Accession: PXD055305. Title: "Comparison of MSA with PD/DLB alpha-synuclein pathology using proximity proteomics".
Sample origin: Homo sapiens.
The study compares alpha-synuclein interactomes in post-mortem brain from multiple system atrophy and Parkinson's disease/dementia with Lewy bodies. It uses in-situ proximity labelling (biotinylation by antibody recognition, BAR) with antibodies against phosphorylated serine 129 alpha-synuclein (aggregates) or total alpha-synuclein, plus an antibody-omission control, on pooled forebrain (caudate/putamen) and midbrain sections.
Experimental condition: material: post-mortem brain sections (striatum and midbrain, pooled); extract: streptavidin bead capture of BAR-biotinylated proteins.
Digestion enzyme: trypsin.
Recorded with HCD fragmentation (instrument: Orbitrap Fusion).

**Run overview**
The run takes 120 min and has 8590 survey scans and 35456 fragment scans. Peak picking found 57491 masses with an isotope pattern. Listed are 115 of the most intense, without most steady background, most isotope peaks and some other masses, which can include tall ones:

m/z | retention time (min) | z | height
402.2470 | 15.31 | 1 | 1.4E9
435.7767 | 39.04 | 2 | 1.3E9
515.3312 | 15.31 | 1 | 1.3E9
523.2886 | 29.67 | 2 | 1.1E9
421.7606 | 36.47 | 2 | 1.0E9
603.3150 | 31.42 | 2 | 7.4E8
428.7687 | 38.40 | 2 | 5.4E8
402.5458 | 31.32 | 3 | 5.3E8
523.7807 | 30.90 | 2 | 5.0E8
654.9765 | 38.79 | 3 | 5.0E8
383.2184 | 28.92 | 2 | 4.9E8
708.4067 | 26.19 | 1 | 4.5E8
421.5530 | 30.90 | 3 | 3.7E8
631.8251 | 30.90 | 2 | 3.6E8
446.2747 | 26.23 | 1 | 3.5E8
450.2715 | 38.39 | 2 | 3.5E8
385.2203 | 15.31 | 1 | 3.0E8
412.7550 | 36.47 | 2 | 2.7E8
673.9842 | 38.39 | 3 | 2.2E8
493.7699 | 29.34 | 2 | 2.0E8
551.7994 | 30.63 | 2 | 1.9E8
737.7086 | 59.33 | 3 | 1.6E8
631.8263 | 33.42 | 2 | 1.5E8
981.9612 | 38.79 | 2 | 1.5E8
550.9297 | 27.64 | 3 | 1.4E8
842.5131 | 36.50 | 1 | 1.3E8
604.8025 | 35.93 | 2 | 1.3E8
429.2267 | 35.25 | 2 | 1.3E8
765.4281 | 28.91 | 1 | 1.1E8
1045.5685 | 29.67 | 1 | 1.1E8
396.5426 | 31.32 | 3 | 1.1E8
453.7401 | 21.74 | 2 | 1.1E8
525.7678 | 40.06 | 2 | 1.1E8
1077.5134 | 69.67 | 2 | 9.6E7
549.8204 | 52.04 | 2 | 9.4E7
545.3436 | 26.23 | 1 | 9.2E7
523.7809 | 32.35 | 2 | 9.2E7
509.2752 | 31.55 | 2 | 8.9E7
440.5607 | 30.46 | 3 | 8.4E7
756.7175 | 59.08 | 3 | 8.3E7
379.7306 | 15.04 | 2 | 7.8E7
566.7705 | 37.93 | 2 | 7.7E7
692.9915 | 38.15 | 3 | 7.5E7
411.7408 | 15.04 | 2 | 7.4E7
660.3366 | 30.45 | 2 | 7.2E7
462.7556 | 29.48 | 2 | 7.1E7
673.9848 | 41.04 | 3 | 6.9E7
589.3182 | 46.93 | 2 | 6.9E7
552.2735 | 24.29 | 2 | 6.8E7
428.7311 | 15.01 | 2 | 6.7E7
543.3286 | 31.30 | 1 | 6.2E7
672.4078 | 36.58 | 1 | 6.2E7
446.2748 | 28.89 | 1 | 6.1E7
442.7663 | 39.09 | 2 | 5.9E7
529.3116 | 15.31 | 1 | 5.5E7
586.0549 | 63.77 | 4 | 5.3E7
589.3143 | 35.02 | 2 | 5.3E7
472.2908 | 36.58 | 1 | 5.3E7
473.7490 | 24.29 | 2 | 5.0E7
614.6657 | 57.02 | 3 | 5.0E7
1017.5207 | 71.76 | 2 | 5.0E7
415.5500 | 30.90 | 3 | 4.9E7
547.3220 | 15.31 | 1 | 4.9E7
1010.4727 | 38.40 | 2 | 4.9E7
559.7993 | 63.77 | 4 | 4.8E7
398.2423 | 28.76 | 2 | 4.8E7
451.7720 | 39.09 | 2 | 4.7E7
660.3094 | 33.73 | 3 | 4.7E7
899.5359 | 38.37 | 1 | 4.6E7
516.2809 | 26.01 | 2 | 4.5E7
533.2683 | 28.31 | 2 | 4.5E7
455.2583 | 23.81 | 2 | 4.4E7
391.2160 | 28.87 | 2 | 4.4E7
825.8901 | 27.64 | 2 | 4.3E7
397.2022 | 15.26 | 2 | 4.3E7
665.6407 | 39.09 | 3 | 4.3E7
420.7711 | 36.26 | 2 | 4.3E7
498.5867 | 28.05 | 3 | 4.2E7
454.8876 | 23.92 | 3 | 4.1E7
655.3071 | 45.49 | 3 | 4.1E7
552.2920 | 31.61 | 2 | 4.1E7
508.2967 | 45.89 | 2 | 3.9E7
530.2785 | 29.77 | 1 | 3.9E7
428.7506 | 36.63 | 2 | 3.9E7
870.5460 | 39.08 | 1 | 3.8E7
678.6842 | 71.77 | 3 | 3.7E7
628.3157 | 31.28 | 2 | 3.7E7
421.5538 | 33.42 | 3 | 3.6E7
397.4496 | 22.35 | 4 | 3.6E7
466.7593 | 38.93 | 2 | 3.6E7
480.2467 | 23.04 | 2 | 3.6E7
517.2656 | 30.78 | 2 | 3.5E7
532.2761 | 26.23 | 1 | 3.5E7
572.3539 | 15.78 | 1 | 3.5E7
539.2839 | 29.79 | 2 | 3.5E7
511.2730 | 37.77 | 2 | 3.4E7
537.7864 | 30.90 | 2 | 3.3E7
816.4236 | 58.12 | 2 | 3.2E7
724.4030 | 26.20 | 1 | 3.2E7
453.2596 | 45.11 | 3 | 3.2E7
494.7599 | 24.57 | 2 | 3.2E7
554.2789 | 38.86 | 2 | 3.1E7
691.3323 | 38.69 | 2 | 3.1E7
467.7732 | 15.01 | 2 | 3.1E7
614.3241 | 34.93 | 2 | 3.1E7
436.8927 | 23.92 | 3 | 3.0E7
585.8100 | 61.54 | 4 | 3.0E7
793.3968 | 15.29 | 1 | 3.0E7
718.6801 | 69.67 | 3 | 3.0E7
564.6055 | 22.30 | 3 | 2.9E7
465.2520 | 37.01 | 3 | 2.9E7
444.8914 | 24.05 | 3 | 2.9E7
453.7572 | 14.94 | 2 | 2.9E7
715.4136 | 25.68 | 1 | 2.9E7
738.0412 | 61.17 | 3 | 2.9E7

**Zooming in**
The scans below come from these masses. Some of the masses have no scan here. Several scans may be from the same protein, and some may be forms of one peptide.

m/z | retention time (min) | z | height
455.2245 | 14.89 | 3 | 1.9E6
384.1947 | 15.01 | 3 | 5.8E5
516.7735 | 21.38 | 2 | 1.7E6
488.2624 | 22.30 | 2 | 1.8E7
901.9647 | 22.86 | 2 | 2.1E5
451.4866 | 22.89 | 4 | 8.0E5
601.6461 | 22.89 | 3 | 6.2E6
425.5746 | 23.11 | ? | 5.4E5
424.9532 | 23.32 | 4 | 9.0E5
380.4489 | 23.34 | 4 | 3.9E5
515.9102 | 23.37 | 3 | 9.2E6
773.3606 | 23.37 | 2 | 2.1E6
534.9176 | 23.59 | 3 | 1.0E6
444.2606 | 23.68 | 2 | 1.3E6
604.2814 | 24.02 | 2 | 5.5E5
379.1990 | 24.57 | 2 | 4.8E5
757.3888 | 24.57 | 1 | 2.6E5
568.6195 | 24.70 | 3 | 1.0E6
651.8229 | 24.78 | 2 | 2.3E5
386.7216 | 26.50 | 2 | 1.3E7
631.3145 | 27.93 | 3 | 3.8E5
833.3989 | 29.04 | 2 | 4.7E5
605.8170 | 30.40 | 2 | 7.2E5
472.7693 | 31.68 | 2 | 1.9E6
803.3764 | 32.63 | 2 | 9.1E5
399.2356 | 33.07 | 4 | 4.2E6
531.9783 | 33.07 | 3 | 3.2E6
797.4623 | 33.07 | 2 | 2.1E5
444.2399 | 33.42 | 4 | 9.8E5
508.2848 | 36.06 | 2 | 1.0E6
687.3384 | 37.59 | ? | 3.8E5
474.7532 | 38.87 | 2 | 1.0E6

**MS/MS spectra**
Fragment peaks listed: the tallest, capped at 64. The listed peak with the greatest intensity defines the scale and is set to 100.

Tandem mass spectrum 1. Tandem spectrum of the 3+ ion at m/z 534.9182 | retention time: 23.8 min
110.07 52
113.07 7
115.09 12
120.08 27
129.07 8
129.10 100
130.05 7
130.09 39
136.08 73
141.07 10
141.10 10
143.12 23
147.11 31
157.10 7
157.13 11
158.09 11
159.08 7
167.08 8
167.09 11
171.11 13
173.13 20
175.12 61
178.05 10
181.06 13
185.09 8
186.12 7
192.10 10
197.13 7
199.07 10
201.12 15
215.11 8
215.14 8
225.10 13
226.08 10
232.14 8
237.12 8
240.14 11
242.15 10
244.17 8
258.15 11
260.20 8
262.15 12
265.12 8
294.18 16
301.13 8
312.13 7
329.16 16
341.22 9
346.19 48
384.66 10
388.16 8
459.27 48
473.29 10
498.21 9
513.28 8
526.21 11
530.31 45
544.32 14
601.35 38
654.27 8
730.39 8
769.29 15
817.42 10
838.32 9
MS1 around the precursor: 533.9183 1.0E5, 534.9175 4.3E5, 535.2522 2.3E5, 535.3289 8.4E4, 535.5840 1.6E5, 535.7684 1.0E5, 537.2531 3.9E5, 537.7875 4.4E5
Assignment: none found

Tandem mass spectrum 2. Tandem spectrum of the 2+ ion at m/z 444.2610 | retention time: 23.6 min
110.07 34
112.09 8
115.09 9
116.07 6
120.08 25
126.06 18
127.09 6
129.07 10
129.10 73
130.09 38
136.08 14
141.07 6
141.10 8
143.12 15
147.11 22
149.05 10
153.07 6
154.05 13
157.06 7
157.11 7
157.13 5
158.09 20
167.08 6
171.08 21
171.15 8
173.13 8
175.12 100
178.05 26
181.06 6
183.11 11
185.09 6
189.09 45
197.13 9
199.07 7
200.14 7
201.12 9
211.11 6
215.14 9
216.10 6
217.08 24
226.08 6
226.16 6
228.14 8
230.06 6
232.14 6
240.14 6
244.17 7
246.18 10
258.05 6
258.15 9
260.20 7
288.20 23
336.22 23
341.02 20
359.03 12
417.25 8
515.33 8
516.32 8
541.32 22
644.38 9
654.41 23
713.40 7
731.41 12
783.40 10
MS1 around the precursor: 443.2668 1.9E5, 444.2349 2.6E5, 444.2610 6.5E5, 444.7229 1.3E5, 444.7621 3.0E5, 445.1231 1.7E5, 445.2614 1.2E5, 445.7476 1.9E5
Assignment: ESLRNLR
Match probability: 0.90
Protein: HLA class I histocompatibility antigen, B alpha chain (HLA-B, P01889)
Matched peaks: {"112.09": "immonium R-NH3", "157.11": "y1-H2O", "158.09": "y1-NH3", "175.12": "y1", "189.09": "a2", "199.07": "b2-H2O", "217.08": "b2", "288.20": "y2", "336.22": "y5^2+", "541.32": "y4-NH3", "654.41": "y5-NH3", "713.40": "b6"}

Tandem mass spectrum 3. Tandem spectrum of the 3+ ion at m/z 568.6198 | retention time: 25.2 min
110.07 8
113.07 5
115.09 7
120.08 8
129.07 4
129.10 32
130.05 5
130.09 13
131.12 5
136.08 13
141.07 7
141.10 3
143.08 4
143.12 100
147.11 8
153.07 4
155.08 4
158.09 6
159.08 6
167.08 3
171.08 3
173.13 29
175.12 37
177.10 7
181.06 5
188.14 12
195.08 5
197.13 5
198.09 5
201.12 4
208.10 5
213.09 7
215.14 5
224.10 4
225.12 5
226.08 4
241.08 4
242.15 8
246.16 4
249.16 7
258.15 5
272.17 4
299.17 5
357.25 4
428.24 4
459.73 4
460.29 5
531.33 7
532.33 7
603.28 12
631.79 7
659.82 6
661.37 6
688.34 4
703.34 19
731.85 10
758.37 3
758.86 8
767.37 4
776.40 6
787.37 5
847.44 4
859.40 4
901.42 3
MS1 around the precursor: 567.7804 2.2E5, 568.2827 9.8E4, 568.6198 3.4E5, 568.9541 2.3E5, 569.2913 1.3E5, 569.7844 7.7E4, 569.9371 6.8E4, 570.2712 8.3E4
Assignment: LQSIGTE(+57.02)NTEENRR
Match probability: 0.70
Alternatives: something unlisted (0.30)
Protein: Fructose-bisphosphate aldolase A (ALDOA, P04075), if the peptide is right
Matched peaks: {"158.09": "y1-NH3", "175.12": "y1", "225.12": "b2-NH3", "242.15": "b2", "258.15": "internal SIG", "428.24": "y3-NH3", "459.73": "y7^2+", "603.28": "y9^2+", "631.79": "y10^2+", "688.34": "y11^2+", "731.85": "y12^2+", "787.37": "y6-NH3", "901.42": "y7-NH3"}

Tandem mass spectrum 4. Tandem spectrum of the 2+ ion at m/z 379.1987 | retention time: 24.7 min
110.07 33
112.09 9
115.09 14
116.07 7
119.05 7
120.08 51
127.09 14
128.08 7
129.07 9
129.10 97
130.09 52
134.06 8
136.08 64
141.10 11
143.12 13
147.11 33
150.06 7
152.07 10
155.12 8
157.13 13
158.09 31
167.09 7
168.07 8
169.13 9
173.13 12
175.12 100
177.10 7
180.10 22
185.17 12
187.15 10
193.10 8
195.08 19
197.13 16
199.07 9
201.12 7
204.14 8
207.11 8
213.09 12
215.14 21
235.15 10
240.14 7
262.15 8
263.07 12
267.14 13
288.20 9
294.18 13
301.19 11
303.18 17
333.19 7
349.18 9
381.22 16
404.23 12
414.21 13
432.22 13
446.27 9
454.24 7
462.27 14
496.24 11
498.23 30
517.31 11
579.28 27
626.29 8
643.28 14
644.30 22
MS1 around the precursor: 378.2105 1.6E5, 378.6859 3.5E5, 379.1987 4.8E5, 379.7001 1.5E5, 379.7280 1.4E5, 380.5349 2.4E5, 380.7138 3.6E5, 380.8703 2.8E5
Assignment: (-17.03)-QELAASR
Match probability: 0.99
Protein: TNFAIP3-interacting protein 2 (TNIP2, Q8NFZ5)
Matched peaks: {"112.09": "immonium R-NH3", "158.09": "y1-NH3", "175.12": "y1", "213.09": "a2", "262.15": "y2", "333.19": "y3", "404.23": "y4", "496.24": "b5", "517.31": "y5"}

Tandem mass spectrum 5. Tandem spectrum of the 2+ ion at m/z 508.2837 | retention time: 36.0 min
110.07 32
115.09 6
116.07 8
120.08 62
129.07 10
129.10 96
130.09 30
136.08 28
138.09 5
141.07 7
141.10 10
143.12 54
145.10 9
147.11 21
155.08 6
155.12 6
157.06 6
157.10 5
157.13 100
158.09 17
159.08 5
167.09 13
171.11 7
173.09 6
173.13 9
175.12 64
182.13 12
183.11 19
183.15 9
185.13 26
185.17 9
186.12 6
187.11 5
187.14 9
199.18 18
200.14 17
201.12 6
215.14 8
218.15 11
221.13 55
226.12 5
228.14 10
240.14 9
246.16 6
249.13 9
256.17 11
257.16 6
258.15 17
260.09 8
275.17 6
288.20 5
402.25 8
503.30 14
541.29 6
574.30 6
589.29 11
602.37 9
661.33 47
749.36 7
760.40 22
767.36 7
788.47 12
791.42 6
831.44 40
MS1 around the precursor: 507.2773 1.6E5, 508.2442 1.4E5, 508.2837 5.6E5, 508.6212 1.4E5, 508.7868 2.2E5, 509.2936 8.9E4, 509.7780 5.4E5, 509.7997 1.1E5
Assignment: ALAVSD(+57.02)LNR
Match probability: 0.90
Protein: Pyruvate carboxylase, mitochondrial (PC, P11498)
Matched peaks: {"157.13": "a2", "158.09": "y1-NH3", "175.12": "y1", "185.13": "b2", "240.14": "internal AVS-H2O", "256.17": "b3", "258.15": "internal AVS", "402.25": "y3", "574.30": "y4", "661.33": "y5", "760.40": "y6", "831.44": "y7"}

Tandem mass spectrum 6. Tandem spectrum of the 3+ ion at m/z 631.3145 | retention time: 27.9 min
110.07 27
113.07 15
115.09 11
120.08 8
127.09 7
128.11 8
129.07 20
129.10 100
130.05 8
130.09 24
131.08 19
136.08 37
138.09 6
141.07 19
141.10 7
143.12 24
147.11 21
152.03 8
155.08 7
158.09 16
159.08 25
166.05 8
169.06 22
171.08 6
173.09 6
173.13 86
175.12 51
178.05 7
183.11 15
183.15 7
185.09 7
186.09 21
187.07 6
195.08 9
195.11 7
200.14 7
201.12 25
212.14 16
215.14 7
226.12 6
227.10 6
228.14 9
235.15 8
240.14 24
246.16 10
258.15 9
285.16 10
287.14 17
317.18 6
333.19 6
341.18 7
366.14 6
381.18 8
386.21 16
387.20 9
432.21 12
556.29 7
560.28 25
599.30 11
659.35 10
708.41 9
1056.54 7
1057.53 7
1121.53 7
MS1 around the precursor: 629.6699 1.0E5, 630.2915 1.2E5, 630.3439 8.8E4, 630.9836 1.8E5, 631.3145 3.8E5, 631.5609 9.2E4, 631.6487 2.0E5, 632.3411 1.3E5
Assignment: GTVTGQVQGPEDKVN(+0.98)SM(+15.99)K
Match probability: 0.45
Alternatives: GTVTGQVQGPEDKVNSM(+15.99)K via the M+1 peak (0.10); something unlisted (0.45)
Either deamidation, or the instrument picked a heavier isotope.
Protein: Acylphosphatase-2 (ACYP2, P14621), if the peptide is right
Matched peaks (top candidate): {"129.10": "y1-H2O", "130.09": "y1-NH3", "131.08": "a2", "141.07": "b2-H2O", "147.11": "y1", "159.08": "b2", "240.14": "b3-H2O", "258.15": "b3", "317.18": "y3-CH4SO", "341.18": "b4-H2O", "381.18": "y3", "432.21": "y4-CH4SO", "1121.53": "y10"}

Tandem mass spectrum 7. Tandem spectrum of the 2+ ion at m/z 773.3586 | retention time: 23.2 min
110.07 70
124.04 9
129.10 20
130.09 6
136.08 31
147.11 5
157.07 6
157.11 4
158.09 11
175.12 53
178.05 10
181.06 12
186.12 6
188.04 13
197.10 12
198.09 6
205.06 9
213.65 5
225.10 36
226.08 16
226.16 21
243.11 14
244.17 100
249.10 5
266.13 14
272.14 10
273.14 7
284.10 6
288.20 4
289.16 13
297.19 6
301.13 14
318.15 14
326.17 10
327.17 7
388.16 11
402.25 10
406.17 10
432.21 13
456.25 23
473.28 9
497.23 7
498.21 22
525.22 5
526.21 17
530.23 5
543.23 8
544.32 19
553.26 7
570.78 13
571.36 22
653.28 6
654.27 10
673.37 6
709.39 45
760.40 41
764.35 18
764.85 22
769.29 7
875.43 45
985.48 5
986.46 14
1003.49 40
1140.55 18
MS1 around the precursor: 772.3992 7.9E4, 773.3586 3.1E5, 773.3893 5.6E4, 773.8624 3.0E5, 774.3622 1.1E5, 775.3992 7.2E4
Assignment: QNYHQDSEAAINR
Match probability: 0.99
Protein: Ferritin heavy chain (FTH1, P02794)
Matched peaks: {"110.07": "immonium H", "136.08": "immonium Y", "157.11": "y1-H2O", "158.09": "y1-NH3", "175.12": "y1", "225.10": "b2-H2O", "226.08": "b2-NH3", "243.11": "b2", "266.13": "internal HQ", "272.14": "y2-NH3", "273.14": "internal YH-CO", "289.16": "y2", "301.13": "internal YH", "388.16": "b3-H2O", "402.25": "y3", "406.17": "b3", "473.28": "y4", "525.22": "b4-H2O", "526.21": "b4-NH3", "543.23": "b4", "544.32": "y5", "570.78": "y10^2+", "653.28": "b5-H2O", "654.27": "b5-NH3", "673.37": "y6", "760.40": "y7", "764.35": "precursor-H2O^2+", "764.85": "precursor-NH3^2+", "769.29": "b6-NH3", "875.43": "y8", "985.48": "y9-H2O", "986.46": "y9-NH3", "1003.49": "y9", "1140.55": "y10"}

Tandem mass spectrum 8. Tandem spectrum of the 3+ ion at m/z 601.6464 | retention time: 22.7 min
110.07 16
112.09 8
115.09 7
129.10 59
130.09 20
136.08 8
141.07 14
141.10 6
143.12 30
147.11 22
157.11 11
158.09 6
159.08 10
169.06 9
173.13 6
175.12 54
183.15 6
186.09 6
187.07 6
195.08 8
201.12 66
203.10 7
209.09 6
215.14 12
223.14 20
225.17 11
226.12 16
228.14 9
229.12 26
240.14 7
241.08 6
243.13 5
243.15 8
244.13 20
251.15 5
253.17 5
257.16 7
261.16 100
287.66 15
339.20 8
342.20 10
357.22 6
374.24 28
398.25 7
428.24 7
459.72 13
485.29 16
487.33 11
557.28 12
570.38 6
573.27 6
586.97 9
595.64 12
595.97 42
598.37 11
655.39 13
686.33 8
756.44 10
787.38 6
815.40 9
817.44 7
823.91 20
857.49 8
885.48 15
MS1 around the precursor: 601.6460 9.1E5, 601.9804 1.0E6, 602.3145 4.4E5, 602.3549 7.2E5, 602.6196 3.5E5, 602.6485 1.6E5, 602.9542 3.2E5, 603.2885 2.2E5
Assignment: RLQSIGTENTEENRR
Match probability: 0.99
Protein: Fructose-bisphosphate aldolase A (ALDOA, P04075)
Matched peaks: {"112.09": "immonium R-NH3", "157.11": "y1-H2O", "158.09": "y1-NH3", "175.12": "y1", "223.14": "y3^2+", "243.15": "b4^2+", "253.17": "b2-NH3", "287.66": "y4^2+", "398.25": "b3", "428.24": "y3-NH3", "459.72": "y7^2+", "485.29": "b4", "557.28": "y4-NH3", "570.38": "a5", "595.64": "precursor-H2O^3+", "595.97": "precursor-NH3^3+", "598.37": "b5", "655.39": "b6", "686.33": "y5-NH3", "756.44": "b7", "787.38": "y6-NH3", "815.40": "y14-NH3^2+", "823.91": "y14^2+", "857.49": "a8", "885.48": "b8"}

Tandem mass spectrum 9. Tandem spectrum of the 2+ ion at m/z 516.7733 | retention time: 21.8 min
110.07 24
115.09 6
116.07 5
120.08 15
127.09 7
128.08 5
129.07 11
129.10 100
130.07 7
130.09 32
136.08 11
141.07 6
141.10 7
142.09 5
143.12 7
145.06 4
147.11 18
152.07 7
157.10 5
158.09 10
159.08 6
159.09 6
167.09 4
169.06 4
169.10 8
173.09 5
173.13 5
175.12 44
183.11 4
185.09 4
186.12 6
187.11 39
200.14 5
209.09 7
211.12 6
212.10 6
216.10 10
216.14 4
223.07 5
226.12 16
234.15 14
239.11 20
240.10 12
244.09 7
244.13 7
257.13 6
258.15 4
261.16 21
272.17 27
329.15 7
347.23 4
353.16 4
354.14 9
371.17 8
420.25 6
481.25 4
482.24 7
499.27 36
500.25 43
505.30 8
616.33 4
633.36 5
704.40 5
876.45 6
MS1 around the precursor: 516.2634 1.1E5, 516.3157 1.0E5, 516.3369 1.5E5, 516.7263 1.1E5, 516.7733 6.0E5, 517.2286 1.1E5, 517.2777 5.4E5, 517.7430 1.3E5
Assignment: GVD(+57.02)AQGTLSK
Match probability: 0.90
Protein: Myelin basic protein (MBP, P02686)
Matched peaks: {"129.10": "a2", "130.09": "y1-NH3", "147.11": "y1", "157.10": "b2", "216.14": "y2-H2O", "234.15": "y2", "257.13": "internal AQG", "329.15": "b3", "347.23": "y3", "505.30": "y5", "616.33": "y6-NH3", "633.36": "y6", "704.40": "y7", "876.45": "y8"}

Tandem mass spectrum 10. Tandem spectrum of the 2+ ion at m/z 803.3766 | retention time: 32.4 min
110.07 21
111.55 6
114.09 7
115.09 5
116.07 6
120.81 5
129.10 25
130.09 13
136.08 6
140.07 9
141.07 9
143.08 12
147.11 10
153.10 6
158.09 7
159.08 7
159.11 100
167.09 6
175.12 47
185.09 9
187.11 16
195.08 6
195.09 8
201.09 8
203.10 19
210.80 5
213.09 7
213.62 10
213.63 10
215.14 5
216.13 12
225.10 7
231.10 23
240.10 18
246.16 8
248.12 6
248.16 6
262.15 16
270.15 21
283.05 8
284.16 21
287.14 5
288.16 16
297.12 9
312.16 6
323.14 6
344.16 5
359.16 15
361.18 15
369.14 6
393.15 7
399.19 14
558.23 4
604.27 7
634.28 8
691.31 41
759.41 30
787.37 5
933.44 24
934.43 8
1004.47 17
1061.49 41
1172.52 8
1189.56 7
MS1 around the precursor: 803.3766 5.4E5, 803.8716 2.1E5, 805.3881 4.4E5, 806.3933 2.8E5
Assignment: SVTEQGAELSNEE(+57.02)R
Match probability: 0.70
Alternatives: something unlisted (0.30)
Protein: 14-3-3 protein zeta/delta (YWHAZ, P63104), if the peptide is right
Matched peaks: {"158.09": "y1-NH3", "159.11": "a2", "175.12": "y1", "187.11": "b2", "201.09": "internal AE", "203.10": "internal TE-CO", "213.09": "internal TE-H2O", "231.10": "internal TE", "270.15": "b3-H2O", "288.16": "b3", "344.16": "y2-NH3", "359.16": "internal TEQ", "361.18": "y2", "399.19": "b4-H2O", "604.27": "y4", "691.31": "y5", "787.37": "y6-NH3", "933.44": "y7", "1004.47": "y8", "1061.49": "y9", "1172.52": "y10-NH3", "1189.56": "y10"}

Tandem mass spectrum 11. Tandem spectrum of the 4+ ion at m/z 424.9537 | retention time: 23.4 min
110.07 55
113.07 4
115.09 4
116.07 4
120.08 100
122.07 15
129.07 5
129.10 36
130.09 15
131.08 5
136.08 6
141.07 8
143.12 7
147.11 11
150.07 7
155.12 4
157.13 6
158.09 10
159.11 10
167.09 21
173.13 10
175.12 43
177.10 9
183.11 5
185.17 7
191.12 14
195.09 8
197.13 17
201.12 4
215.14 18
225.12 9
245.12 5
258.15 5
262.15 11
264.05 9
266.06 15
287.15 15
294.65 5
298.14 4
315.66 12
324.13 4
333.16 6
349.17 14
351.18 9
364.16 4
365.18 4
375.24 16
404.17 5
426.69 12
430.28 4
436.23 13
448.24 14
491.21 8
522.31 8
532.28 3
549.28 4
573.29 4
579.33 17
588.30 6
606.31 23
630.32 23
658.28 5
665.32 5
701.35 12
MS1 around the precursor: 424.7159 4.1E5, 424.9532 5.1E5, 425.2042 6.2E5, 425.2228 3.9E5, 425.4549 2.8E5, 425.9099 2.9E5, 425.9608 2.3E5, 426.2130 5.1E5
Assignment: (+57.02)-HEERQDEHGFISR
Match probability: 0.40
Alternatives: H(+57.02)EERQDEHGFISR (0.30); HE(+57.02)ERQDEHGFISR (0.10); something unlisted (0.20)
The doubt is over which residue is modified.
Protein: Alpha-crystallin B chain (CRYAB, P02511)
Matched peaks (top candidate): {"110.07": "immonium H", "120.08": "immonium F", "158.09": "y1-NH3", "167.09": "a1", "173.13": "internal IS-CO", "175.12": "y1", "183.11": "internal IS-H2O", "195.09": "b1", "201.12": "internal IS", "245.12": "y2-NH3", "262.15": "y2", "324.13": "b2", "375.24": "y3", "426.69": "b6^2+", "491.21": "b7^2+", "522.31": "y4", "579.33": "y5"}

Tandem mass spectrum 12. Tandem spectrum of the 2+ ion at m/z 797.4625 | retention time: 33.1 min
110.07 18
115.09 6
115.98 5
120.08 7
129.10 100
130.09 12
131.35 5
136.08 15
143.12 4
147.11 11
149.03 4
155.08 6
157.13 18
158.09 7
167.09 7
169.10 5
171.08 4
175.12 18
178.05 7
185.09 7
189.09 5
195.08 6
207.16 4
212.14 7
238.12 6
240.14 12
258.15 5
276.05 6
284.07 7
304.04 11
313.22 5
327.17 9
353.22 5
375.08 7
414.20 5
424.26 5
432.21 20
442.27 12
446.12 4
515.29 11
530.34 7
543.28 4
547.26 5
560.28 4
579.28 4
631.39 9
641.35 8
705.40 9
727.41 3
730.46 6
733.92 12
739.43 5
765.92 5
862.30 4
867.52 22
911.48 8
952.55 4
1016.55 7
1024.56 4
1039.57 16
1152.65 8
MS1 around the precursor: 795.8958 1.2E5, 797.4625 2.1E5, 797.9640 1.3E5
Assignment: AIKELGDHVTNLRK
Match probability: 0.99
Protein: Ferritin heavy chain (FTH1, P02794)
Matched peaks: {"110.07": "immonium H", "129.10": "y1-H2O", "130.09": "y1-NH3", "147.11": "y1", "157.13": "a2", "313.22": "b3", "424.26": "b4-H2O", "442.27": "b4", "530.34": "y4", "631.39": "y5", "641.35": "y11^2+", "705.40": "y12^2+", "727.41": "b7", "730.46": "y6", "867.52": "y7", "1039.57": "y9", "1152.65": "y10"}

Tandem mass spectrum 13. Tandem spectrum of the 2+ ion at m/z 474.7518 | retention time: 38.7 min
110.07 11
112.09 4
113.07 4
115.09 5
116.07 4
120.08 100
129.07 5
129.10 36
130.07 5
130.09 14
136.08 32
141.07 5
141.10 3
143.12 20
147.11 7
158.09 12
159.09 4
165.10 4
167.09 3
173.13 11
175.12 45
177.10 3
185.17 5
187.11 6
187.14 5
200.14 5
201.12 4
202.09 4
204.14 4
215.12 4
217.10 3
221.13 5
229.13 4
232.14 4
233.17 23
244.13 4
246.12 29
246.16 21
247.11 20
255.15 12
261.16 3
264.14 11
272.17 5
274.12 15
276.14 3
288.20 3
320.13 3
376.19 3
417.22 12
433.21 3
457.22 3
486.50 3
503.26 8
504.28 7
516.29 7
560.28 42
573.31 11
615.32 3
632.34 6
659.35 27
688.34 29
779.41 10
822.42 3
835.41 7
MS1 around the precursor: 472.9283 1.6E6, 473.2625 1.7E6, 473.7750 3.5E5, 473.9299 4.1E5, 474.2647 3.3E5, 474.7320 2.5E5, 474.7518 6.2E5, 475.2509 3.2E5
Assignment: LFD(+57.02)VGGQR
Match probability: 0.60
Alternatives: something unlisted (0.40)
Protein: Guanine nucleotide-binding protein G(o) subunit alpha (GNAO1, P09471), if the peptide is right
Matched peaks: {"112.09": "immonium R-NH3", "120.08": "immonium F", "158.09": "y1-NH3", "175.12": "y1", "233.17": "a2", "261.16": "b2", "417.22": "y4", "433.21": "b3", "516.29": "y5", "688.34": "y6", "835.41": "y7"}

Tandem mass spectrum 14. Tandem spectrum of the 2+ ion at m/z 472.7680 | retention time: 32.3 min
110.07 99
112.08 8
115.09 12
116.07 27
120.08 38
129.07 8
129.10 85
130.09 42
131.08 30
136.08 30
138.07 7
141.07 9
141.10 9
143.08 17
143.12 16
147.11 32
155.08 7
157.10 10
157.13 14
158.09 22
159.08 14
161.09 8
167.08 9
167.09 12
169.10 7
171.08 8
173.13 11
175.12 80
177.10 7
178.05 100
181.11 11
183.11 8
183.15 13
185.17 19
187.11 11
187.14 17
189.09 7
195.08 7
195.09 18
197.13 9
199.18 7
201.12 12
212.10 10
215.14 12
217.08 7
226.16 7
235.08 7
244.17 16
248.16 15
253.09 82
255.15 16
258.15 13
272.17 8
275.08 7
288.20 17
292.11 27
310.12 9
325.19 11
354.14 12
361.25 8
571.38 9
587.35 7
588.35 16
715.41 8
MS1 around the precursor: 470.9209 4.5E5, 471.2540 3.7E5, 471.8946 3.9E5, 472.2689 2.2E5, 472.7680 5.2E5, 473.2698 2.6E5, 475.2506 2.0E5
Assignment: TGAQE(+57.02)LLR
Match probability: 0.40
Alternatives: something unlisted (0.60)
Protein: Gelsolin (GSN, P06396), if the peptide is right
Matched peaks: {"131.08": "a2", "141.07": "b2-H2O", "158.09": "y1-NH3", "159.08": "b2", "175.12": "y1", "212.10": "b3-H2O", "288.20": "y2", "587.35": "y4", "715.41": "y5"}

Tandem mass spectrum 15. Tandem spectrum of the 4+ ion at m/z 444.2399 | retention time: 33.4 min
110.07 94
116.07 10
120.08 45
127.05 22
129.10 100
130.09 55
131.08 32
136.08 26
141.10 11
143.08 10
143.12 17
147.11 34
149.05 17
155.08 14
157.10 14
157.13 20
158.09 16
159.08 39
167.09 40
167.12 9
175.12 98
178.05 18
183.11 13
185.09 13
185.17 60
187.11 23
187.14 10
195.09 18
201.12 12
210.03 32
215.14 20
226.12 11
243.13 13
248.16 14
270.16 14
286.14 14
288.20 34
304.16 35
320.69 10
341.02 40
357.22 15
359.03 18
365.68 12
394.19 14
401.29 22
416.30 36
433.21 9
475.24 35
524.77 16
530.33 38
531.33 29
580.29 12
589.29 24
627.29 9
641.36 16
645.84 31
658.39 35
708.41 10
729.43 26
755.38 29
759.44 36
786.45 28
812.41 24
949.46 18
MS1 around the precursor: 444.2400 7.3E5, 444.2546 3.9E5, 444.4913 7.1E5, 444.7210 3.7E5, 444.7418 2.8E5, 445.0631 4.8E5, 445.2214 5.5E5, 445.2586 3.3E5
Assignment: VLGDVIEVHGKH(+57.02)EER
Match probability: 0.70
Alternatives: something unlisted (0.30)
Protein: Alpha-crystallin B chain (CRYAB, P02511), if the peptide is right
Matched peaks: {"110.07": "immonium H", "158.09": "y1-NH3", "175.12": "y1", "185.17": "a2", "286.14": "internal LGD", "304.16": "y2", "433.21": "y3", "475.24": "y7^2+", "524.77": "y8^2+", "580.29": "y9-H2O^2+", "589.29": "y9^2+", "627.29": "y4", "645.84": "y10^2+", "755.38": "y5", "812.41": "y6", "949.46": "y7"}

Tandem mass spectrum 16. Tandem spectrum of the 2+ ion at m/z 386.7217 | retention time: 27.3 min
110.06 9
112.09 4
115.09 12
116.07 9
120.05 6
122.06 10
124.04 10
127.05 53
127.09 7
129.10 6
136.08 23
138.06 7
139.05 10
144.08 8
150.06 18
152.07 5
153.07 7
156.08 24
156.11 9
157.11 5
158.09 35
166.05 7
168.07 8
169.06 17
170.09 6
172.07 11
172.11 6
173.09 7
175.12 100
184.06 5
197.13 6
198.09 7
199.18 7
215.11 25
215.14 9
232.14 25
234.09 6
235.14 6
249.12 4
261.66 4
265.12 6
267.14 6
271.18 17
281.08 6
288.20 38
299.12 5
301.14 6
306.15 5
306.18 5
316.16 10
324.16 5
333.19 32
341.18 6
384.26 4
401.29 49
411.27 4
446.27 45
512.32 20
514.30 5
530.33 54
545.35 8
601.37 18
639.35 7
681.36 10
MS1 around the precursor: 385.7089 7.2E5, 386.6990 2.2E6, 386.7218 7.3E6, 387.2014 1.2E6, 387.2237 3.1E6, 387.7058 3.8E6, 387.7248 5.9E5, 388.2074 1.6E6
Assignment: NGEALIR
Match probability: 0.25
Alternatives: NGAELIR (0.15); something unlisted (0.60)
These differ by one swap of neighbours.
Protein: Epithelial splicing regulatory protein 2 (ESRP2, Q9H6T0), if the peptide is right
Matched peaks (top candidate): {"112.09": "immonium R-NH3", "144.08": "a2", "157.11": "y1-H2O", "158.09": "y1-NH3", "172.07": "b2", "175.12": "y1", "271.18": "y2-NH3", "288.20": "y2", "384.26": "y3-NH3", "401.29": "y3", "601.37": "y5"}

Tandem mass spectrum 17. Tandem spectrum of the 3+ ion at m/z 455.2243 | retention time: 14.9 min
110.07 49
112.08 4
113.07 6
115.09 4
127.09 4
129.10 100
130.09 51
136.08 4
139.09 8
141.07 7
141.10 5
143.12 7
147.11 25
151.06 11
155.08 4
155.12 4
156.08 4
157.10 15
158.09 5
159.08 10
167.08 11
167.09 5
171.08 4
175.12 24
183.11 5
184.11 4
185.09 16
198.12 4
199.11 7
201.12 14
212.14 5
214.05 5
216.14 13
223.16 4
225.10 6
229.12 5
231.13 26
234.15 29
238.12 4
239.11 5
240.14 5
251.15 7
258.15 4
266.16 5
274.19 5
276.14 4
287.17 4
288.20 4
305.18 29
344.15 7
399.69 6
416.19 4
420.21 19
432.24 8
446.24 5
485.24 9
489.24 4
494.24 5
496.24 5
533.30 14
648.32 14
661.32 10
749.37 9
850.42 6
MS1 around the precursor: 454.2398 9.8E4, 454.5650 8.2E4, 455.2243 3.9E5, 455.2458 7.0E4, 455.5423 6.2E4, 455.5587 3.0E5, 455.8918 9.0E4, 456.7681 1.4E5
Assignment: TM(+15.99)KHTTDLDASK
Match probability: 0.99
Protein: Creatine kinase U-type, mitochondrial (CKMT1A, P12532)
Matched peaks: {"110.07": "immonium H", "129.10": "y1-H2O", "130.09": "y1-NH3", "141.07": "internal AS-H2O", "147.11": "y1", "159.08": "internal AS", "185.09": "b2-CH4SO", "201.12": "internal DL-CO", "216.14": "y2-H2O", "229.12": "internal DL", "234.15": "y2", "239.11": "internal HT", "258.15": "y5-H2O^2+", "266.16": "internal KH", "276.14": "internal M(+15.99)K", "287.17": "y3-H2O", "305.18": "y3", "344.15": "internal DLD", "416.19": "b7^2+", "420.21": "y4", "485.24": "y9-H2O^2+", "494.24": "y9^2+", "496.24": "b4-H2O", "533.30": "y5", "648.32": "y6", "749.37": "y7", "850.42": "y8"}

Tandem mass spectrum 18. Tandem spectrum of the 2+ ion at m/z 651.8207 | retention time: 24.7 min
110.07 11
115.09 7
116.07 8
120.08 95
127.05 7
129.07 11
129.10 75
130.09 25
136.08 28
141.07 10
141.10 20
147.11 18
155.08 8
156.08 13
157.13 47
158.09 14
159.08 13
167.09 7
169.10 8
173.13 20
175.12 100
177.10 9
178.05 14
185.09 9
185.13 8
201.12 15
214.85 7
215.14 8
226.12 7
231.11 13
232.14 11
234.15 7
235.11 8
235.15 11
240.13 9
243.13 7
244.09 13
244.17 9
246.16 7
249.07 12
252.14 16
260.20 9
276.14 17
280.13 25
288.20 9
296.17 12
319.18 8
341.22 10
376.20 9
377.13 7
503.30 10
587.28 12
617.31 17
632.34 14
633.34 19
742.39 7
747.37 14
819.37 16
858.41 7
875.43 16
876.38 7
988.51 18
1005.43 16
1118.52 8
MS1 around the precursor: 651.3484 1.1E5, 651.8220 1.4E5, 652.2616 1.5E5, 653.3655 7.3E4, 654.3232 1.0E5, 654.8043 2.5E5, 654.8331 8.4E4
Assignment: AIIE(+57.02)SDQEQGR
Match probability: 0.65
Alternatives: AIIESD(+57.02)QEQGR (0.10); something unlisted (0.25)
The doubt is over which residue is modified.
Protein: Secernin-1 (SCRN1, Q12765), if the peptide is right
Matched peaks (top candidate): {"157.13": "a2", "158.09": "y1-NH3", "175.12": "y1", "185.13": "b2", "232.14": "y2", "617.31": "y5", "819.37": "y7", "1005.43": "y8", "1118.52": "y9"}

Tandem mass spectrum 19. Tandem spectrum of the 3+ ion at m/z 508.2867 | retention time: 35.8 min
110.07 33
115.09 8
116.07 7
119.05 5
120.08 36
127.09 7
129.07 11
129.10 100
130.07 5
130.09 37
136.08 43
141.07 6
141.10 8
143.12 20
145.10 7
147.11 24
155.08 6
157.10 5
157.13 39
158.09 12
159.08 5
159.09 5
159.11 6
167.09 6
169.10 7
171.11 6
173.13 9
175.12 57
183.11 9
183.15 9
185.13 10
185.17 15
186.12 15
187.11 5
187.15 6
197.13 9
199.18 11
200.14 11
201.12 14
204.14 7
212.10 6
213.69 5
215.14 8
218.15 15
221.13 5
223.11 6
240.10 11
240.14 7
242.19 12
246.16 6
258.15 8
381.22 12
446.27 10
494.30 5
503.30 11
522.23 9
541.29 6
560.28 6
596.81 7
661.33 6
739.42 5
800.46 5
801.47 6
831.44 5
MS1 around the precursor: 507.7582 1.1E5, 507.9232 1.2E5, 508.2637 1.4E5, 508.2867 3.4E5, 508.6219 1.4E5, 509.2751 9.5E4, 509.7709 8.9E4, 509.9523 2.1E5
Assignment: AIKELGD(+57.02)HVTNLR
Match probability: 0.30
Alternatives: something unlisted (0.70)
Protein: Ferritin heavy chain (FTH1, P02794), if the peptide is right
Matched peaks: {"110.07": "immonium H", "157.13": "a2", "158.09": "y1-NH3", "175.12": "y1", "185.13": "b2", "503.30": "y4", "541.29": "y9^2+", "596.81": "y10-H2O^2+", "739.42": "y6"}

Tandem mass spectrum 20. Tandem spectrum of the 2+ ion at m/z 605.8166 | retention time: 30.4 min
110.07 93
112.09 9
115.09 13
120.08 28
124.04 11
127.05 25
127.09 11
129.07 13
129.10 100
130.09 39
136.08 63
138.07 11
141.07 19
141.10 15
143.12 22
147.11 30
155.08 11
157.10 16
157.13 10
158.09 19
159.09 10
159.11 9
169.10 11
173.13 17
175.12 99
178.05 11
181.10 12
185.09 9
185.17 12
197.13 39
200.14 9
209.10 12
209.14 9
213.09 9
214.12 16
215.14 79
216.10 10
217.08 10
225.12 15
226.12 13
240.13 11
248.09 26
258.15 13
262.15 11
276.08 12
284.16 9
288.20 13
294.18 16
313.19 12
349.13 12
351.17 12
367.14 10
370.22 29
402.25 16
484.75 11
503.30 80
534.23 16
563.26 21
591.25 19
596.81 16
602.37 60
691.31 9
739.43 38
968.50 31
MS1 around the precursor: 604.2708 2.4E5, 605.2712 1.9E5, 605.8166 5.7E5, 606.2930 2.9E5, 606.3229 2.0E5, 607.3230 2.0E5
Assignment: ELGD(+57.02)HVTNLR
Match probability: 0.75
Alternatives: something unlisted (0.25)
Protein: Ferritin heavy chain (FTH1, P02794), if the peptide is right
Matched peaks: {"110.07": "immonium H", "112.09": "immonium R-NH3", "158.09": "y1-NH3", "175.12": "y1", "215.14": "a2", "216.10": "internal TN", "225.12": "b2-H2O", "288.20": "y2", "367.14": "internal GD(+57.02)H", "370.22": "y6^2+", "402.25": "y3", "484.75": "y8^2+", "503.30": "y4", "591.25": "b5-H2O", "596.81": "precursor-H2O^2+", "602.37": "y5", "739.43": "y6", "968.50": "y8"}

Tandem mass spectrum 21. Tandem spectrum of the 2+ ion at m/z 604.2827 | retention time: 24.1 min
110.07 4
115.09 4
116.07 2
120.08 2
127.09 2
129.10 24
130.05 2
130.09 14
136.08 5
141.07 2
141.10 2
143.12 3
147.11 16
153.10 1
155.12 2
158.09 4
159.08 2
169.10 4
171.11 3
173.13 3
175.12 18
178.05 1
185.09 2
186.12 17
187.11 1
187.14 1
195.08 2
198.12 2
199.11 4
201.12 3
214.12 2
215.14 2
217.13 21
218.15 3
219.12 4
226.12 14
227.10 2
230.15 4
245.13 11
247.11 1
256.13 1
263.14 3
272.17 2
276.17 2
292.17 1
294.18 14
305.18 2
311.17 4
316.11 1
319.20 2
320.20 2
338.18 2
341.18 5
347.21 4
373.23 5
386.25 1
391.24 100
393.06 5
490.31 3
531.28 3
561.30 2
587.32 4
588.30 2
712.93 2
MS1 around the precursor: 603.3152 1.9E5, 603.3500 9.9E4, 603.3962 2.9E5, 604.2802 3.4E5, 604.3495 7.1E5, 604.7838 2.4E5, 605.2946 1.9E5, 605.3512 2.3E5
Assignment: (+57.02)-TPEEYPESAK
Match probability: 0.35
Alternatives: something unlisted (0.65)
Protein: N(G),N(G)-dimethylarginine dimethylaminohydrolase 1 (DDAH1, O94760), if the peptide is right
Matched peaks: {"129.10": "y1-H2O", "130.09": "y1-NH3", "136.08": "immonium Y", "147.11": "y1", "159.08": "b1", "201.12": "y2-NH3", "218.15": "y2", "256.13": "b2", "305.18": "y3", "531.28": "y5"}

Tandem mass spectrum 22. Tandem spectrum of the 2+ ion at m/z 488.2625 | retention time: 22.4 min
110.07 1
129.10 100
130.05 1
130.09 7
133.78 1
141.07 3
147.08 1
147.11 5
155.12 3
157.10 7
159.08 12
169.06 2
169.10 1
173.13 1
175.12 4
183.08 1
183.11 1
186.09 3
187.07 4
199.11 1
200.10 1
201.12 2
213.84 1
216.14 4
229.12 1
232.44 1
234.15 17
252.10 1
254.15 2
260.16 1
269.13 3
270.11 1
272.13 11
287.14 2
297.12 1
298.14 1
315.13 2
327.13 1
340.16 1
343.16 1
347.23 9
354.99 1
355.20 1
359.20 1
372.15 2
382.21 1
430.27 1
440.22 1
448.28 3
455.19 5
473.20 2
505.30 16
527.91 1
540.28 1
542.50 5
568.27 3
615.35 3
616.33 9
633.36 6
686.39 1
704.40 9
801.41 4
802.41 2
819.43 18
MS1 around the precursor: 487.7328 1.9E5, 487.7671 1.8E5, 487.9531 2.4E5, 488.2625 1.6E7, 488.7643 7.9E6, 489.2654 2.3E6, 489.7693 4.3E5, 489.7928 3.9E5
Compared with scan 9, this peptide measures about 57.02 Da lighter. The peaks in common include that scan's b2, y1, y2, y3, y5, y6 and y7. Shifted by that mass: that scan's b3 to 272.13, y8 to 819.43.
Assignment: GVDAQGTLSK
Match probability: 0.99
Protein: Myelin basic protein (MBP, P02686)
Matched peaks: {"129.10": "a2", "130.09": "y1-NH3", "141.07": "internal GT-H2O", "147.11": "y1", "157.10": "b2", "159.08": "internal GT", "173.13": "internal LS-CO", "183.11": "internal LS-H2O", "186.09": "internal QG", "187.07": "internal DA", "200.10": "internal AQ", "201.12": "internal LS", "216.14": "y2-H2O", "234.15": "y2", "269.13": "internal QGT-H2O", "272.13": "b3", "287.14": "internal QGT", "315.13": "internal DAQ", "343.16": "b4", "347.23": "y3", "359.20": "internal GTLS", "372.15": "internal DAQG", "430.27": "y4-H2O", "448.28": "y4", "505.30": "y5", "615.35": "y6-H2O", "616.33": "y6-NH3", "633.36": "y6", "686.39": "y7-H2O", "704.40": "y7", "801.41": "y8-H2O", "802.41": "y8-NH3", "819.43": "y8"}

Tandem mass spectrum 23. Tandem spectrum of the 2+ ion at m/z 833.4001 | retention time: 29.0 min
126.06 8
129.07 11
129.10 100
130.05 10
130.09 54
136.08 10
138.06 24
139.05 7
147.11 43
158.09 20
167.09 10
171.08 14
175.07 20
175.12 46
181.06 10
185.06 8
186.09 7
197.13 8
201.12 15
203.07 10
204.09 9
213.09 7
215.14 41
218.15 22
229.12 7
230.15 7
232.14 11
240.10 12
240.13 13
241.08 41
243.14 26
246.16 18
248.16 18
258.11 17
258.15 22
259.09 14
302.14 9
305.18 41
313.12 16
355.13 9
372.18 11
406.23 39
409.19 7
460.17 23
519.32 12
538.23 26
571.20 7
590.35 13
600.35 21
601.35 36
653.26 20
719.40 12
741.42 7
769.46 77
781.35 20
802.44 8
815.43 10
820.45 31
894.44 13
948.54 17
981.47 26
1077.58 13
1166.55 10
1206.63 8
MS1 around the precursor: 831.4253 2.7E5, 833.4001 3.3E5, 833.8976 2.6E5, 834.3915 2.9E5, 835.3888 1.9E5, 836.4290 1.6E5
Assignment: DSQEEEKTEALTSAK
Match probability: 0.99
Protein: Gelsolin (GSN, P06396)
Matched peaks: {"129.10": "y1-H2O", "130.09": "y1-NH3", "147.11": "y1", "175.07": "a2", "185.06": "b2-H2O", "201.12": "y2-NH3", "203.07": "b2", "218.15": "y2", "302.14": "internal TEA", "305.18": "y3", "313.12": "b3-H2O", "406.23": "y4", "460.17": "b4", "519.32": "y5", "571.20": "b5-H2O", "590.35": "y6", "719.40": "y7", "802.44": "y8-H2O", "820.45": "y8", "948.54": "y9", "1077.58": "y10", "1206.63": "y11"}

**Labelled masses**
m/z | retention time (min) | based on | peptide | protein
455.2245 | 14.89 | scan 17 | TM(+15.99)KHTTDLDASK | CKMT1A
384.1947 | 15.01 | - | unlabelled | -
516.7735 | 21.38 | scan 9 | GVD(+57.02)AQGTLSK | MBP
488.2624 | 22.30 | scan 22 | GVDAQGTLSK | MBP
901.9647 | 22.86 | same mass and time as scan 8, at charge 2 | RLQSIGTENTEENRR | ALDOA
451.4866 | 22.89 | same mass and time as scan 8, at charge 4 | RLQSIGTENTEENRR | ALDOA
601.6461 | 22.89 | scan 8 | RLQSIGTENTEENRR | ALDOA
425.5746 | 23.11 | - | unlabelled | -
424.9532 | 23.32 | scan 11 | (+57.02)-HEERQDEHGFISR (site uncertain) | CRYAB
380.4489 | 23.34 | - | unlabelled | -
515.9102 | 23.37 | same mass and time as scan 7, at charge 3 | QNYHQDSEAAINR | FTH1
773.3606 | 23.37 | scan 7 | QNYHQDSEAAINR | FTH1
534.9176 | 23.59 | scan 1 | unlabelled | -
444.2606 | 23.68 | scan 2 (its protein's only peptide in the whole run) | ESLRNLR | HLA-B (rests on one peptide)
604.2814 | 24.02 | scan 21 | (+57.02)-TPEEYPESAK (only a guess) | DDAH1, if the peptide is right
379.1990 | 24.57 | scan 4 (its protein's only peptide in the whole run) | (-17.03)-QELAASR | TNIP2 (rests on one peptide)
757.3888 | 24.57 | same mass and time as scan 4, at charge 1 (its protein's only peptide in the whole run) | (-17.03)-QELAASR | TNIP2 (rests on one peptide)
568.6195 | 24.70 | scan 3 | LQSIGTE(+57.02)NTEENRR (uncertain) | ALDOA, if the peptide is right
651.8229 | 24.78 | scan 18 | AIIE(+57.02)SDQEQGR (uncertain) | SCRN1, if the peptide is right
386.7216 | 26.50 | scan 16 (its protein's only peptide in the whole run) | NGEALIR (only a guess) | ESRP2, if the peptide is right (rests on one peptide)
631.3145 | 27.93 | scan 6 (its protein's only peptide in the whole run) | GTVTGQVQGPEDKVN(+0.98)SM(+15.99)K (only a guess) | ACYP2, if the peptide is right (rests on one peptide)
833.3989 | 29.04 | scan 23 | DSQEEEKTEALTSAK | GSN
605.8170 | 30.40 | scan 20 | ELGD(+57.02)HVTNLR (uncertain) | FTH1, if the peptide is right
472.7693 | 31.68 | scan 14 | TGAQE(+57.02)LLR (only a guess) | GSN, if the peptide is right
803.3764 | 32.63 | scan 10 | SVTEQGAELSNEE(+57.02)R (uncertain) | YWHAZ, if the peptide is right
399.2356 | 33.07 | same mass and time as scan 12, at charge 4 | AIKELGDHVTNLRK | FTH1
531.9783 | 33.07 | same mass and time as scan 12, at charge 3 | AIKELGDHVTNLRK | FTH1
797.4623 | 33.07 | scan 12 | AIKELGDHVTNLRK | FTH1
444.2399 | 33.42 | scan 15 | VLGDVIEVHGKH(+57.02)EER (uncertain) | CRYAB, if the peptide is right
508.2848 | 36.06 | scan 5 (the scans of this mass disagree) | ALAVSD(+57.02)LNR | PC
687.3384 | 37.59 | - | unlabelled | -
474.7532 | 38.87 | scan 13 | LFD(+57.02)VGGQR (uncertain) | GNAO1, if the peptide is right

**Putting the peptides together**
- Scans 7 and 12: 2 peptides of Ferritin heavy chain (FTH1, P02794). These scans cover residues 11-23 and 145-158 of its 183 residues. Scans 19 and 20 may belong here too.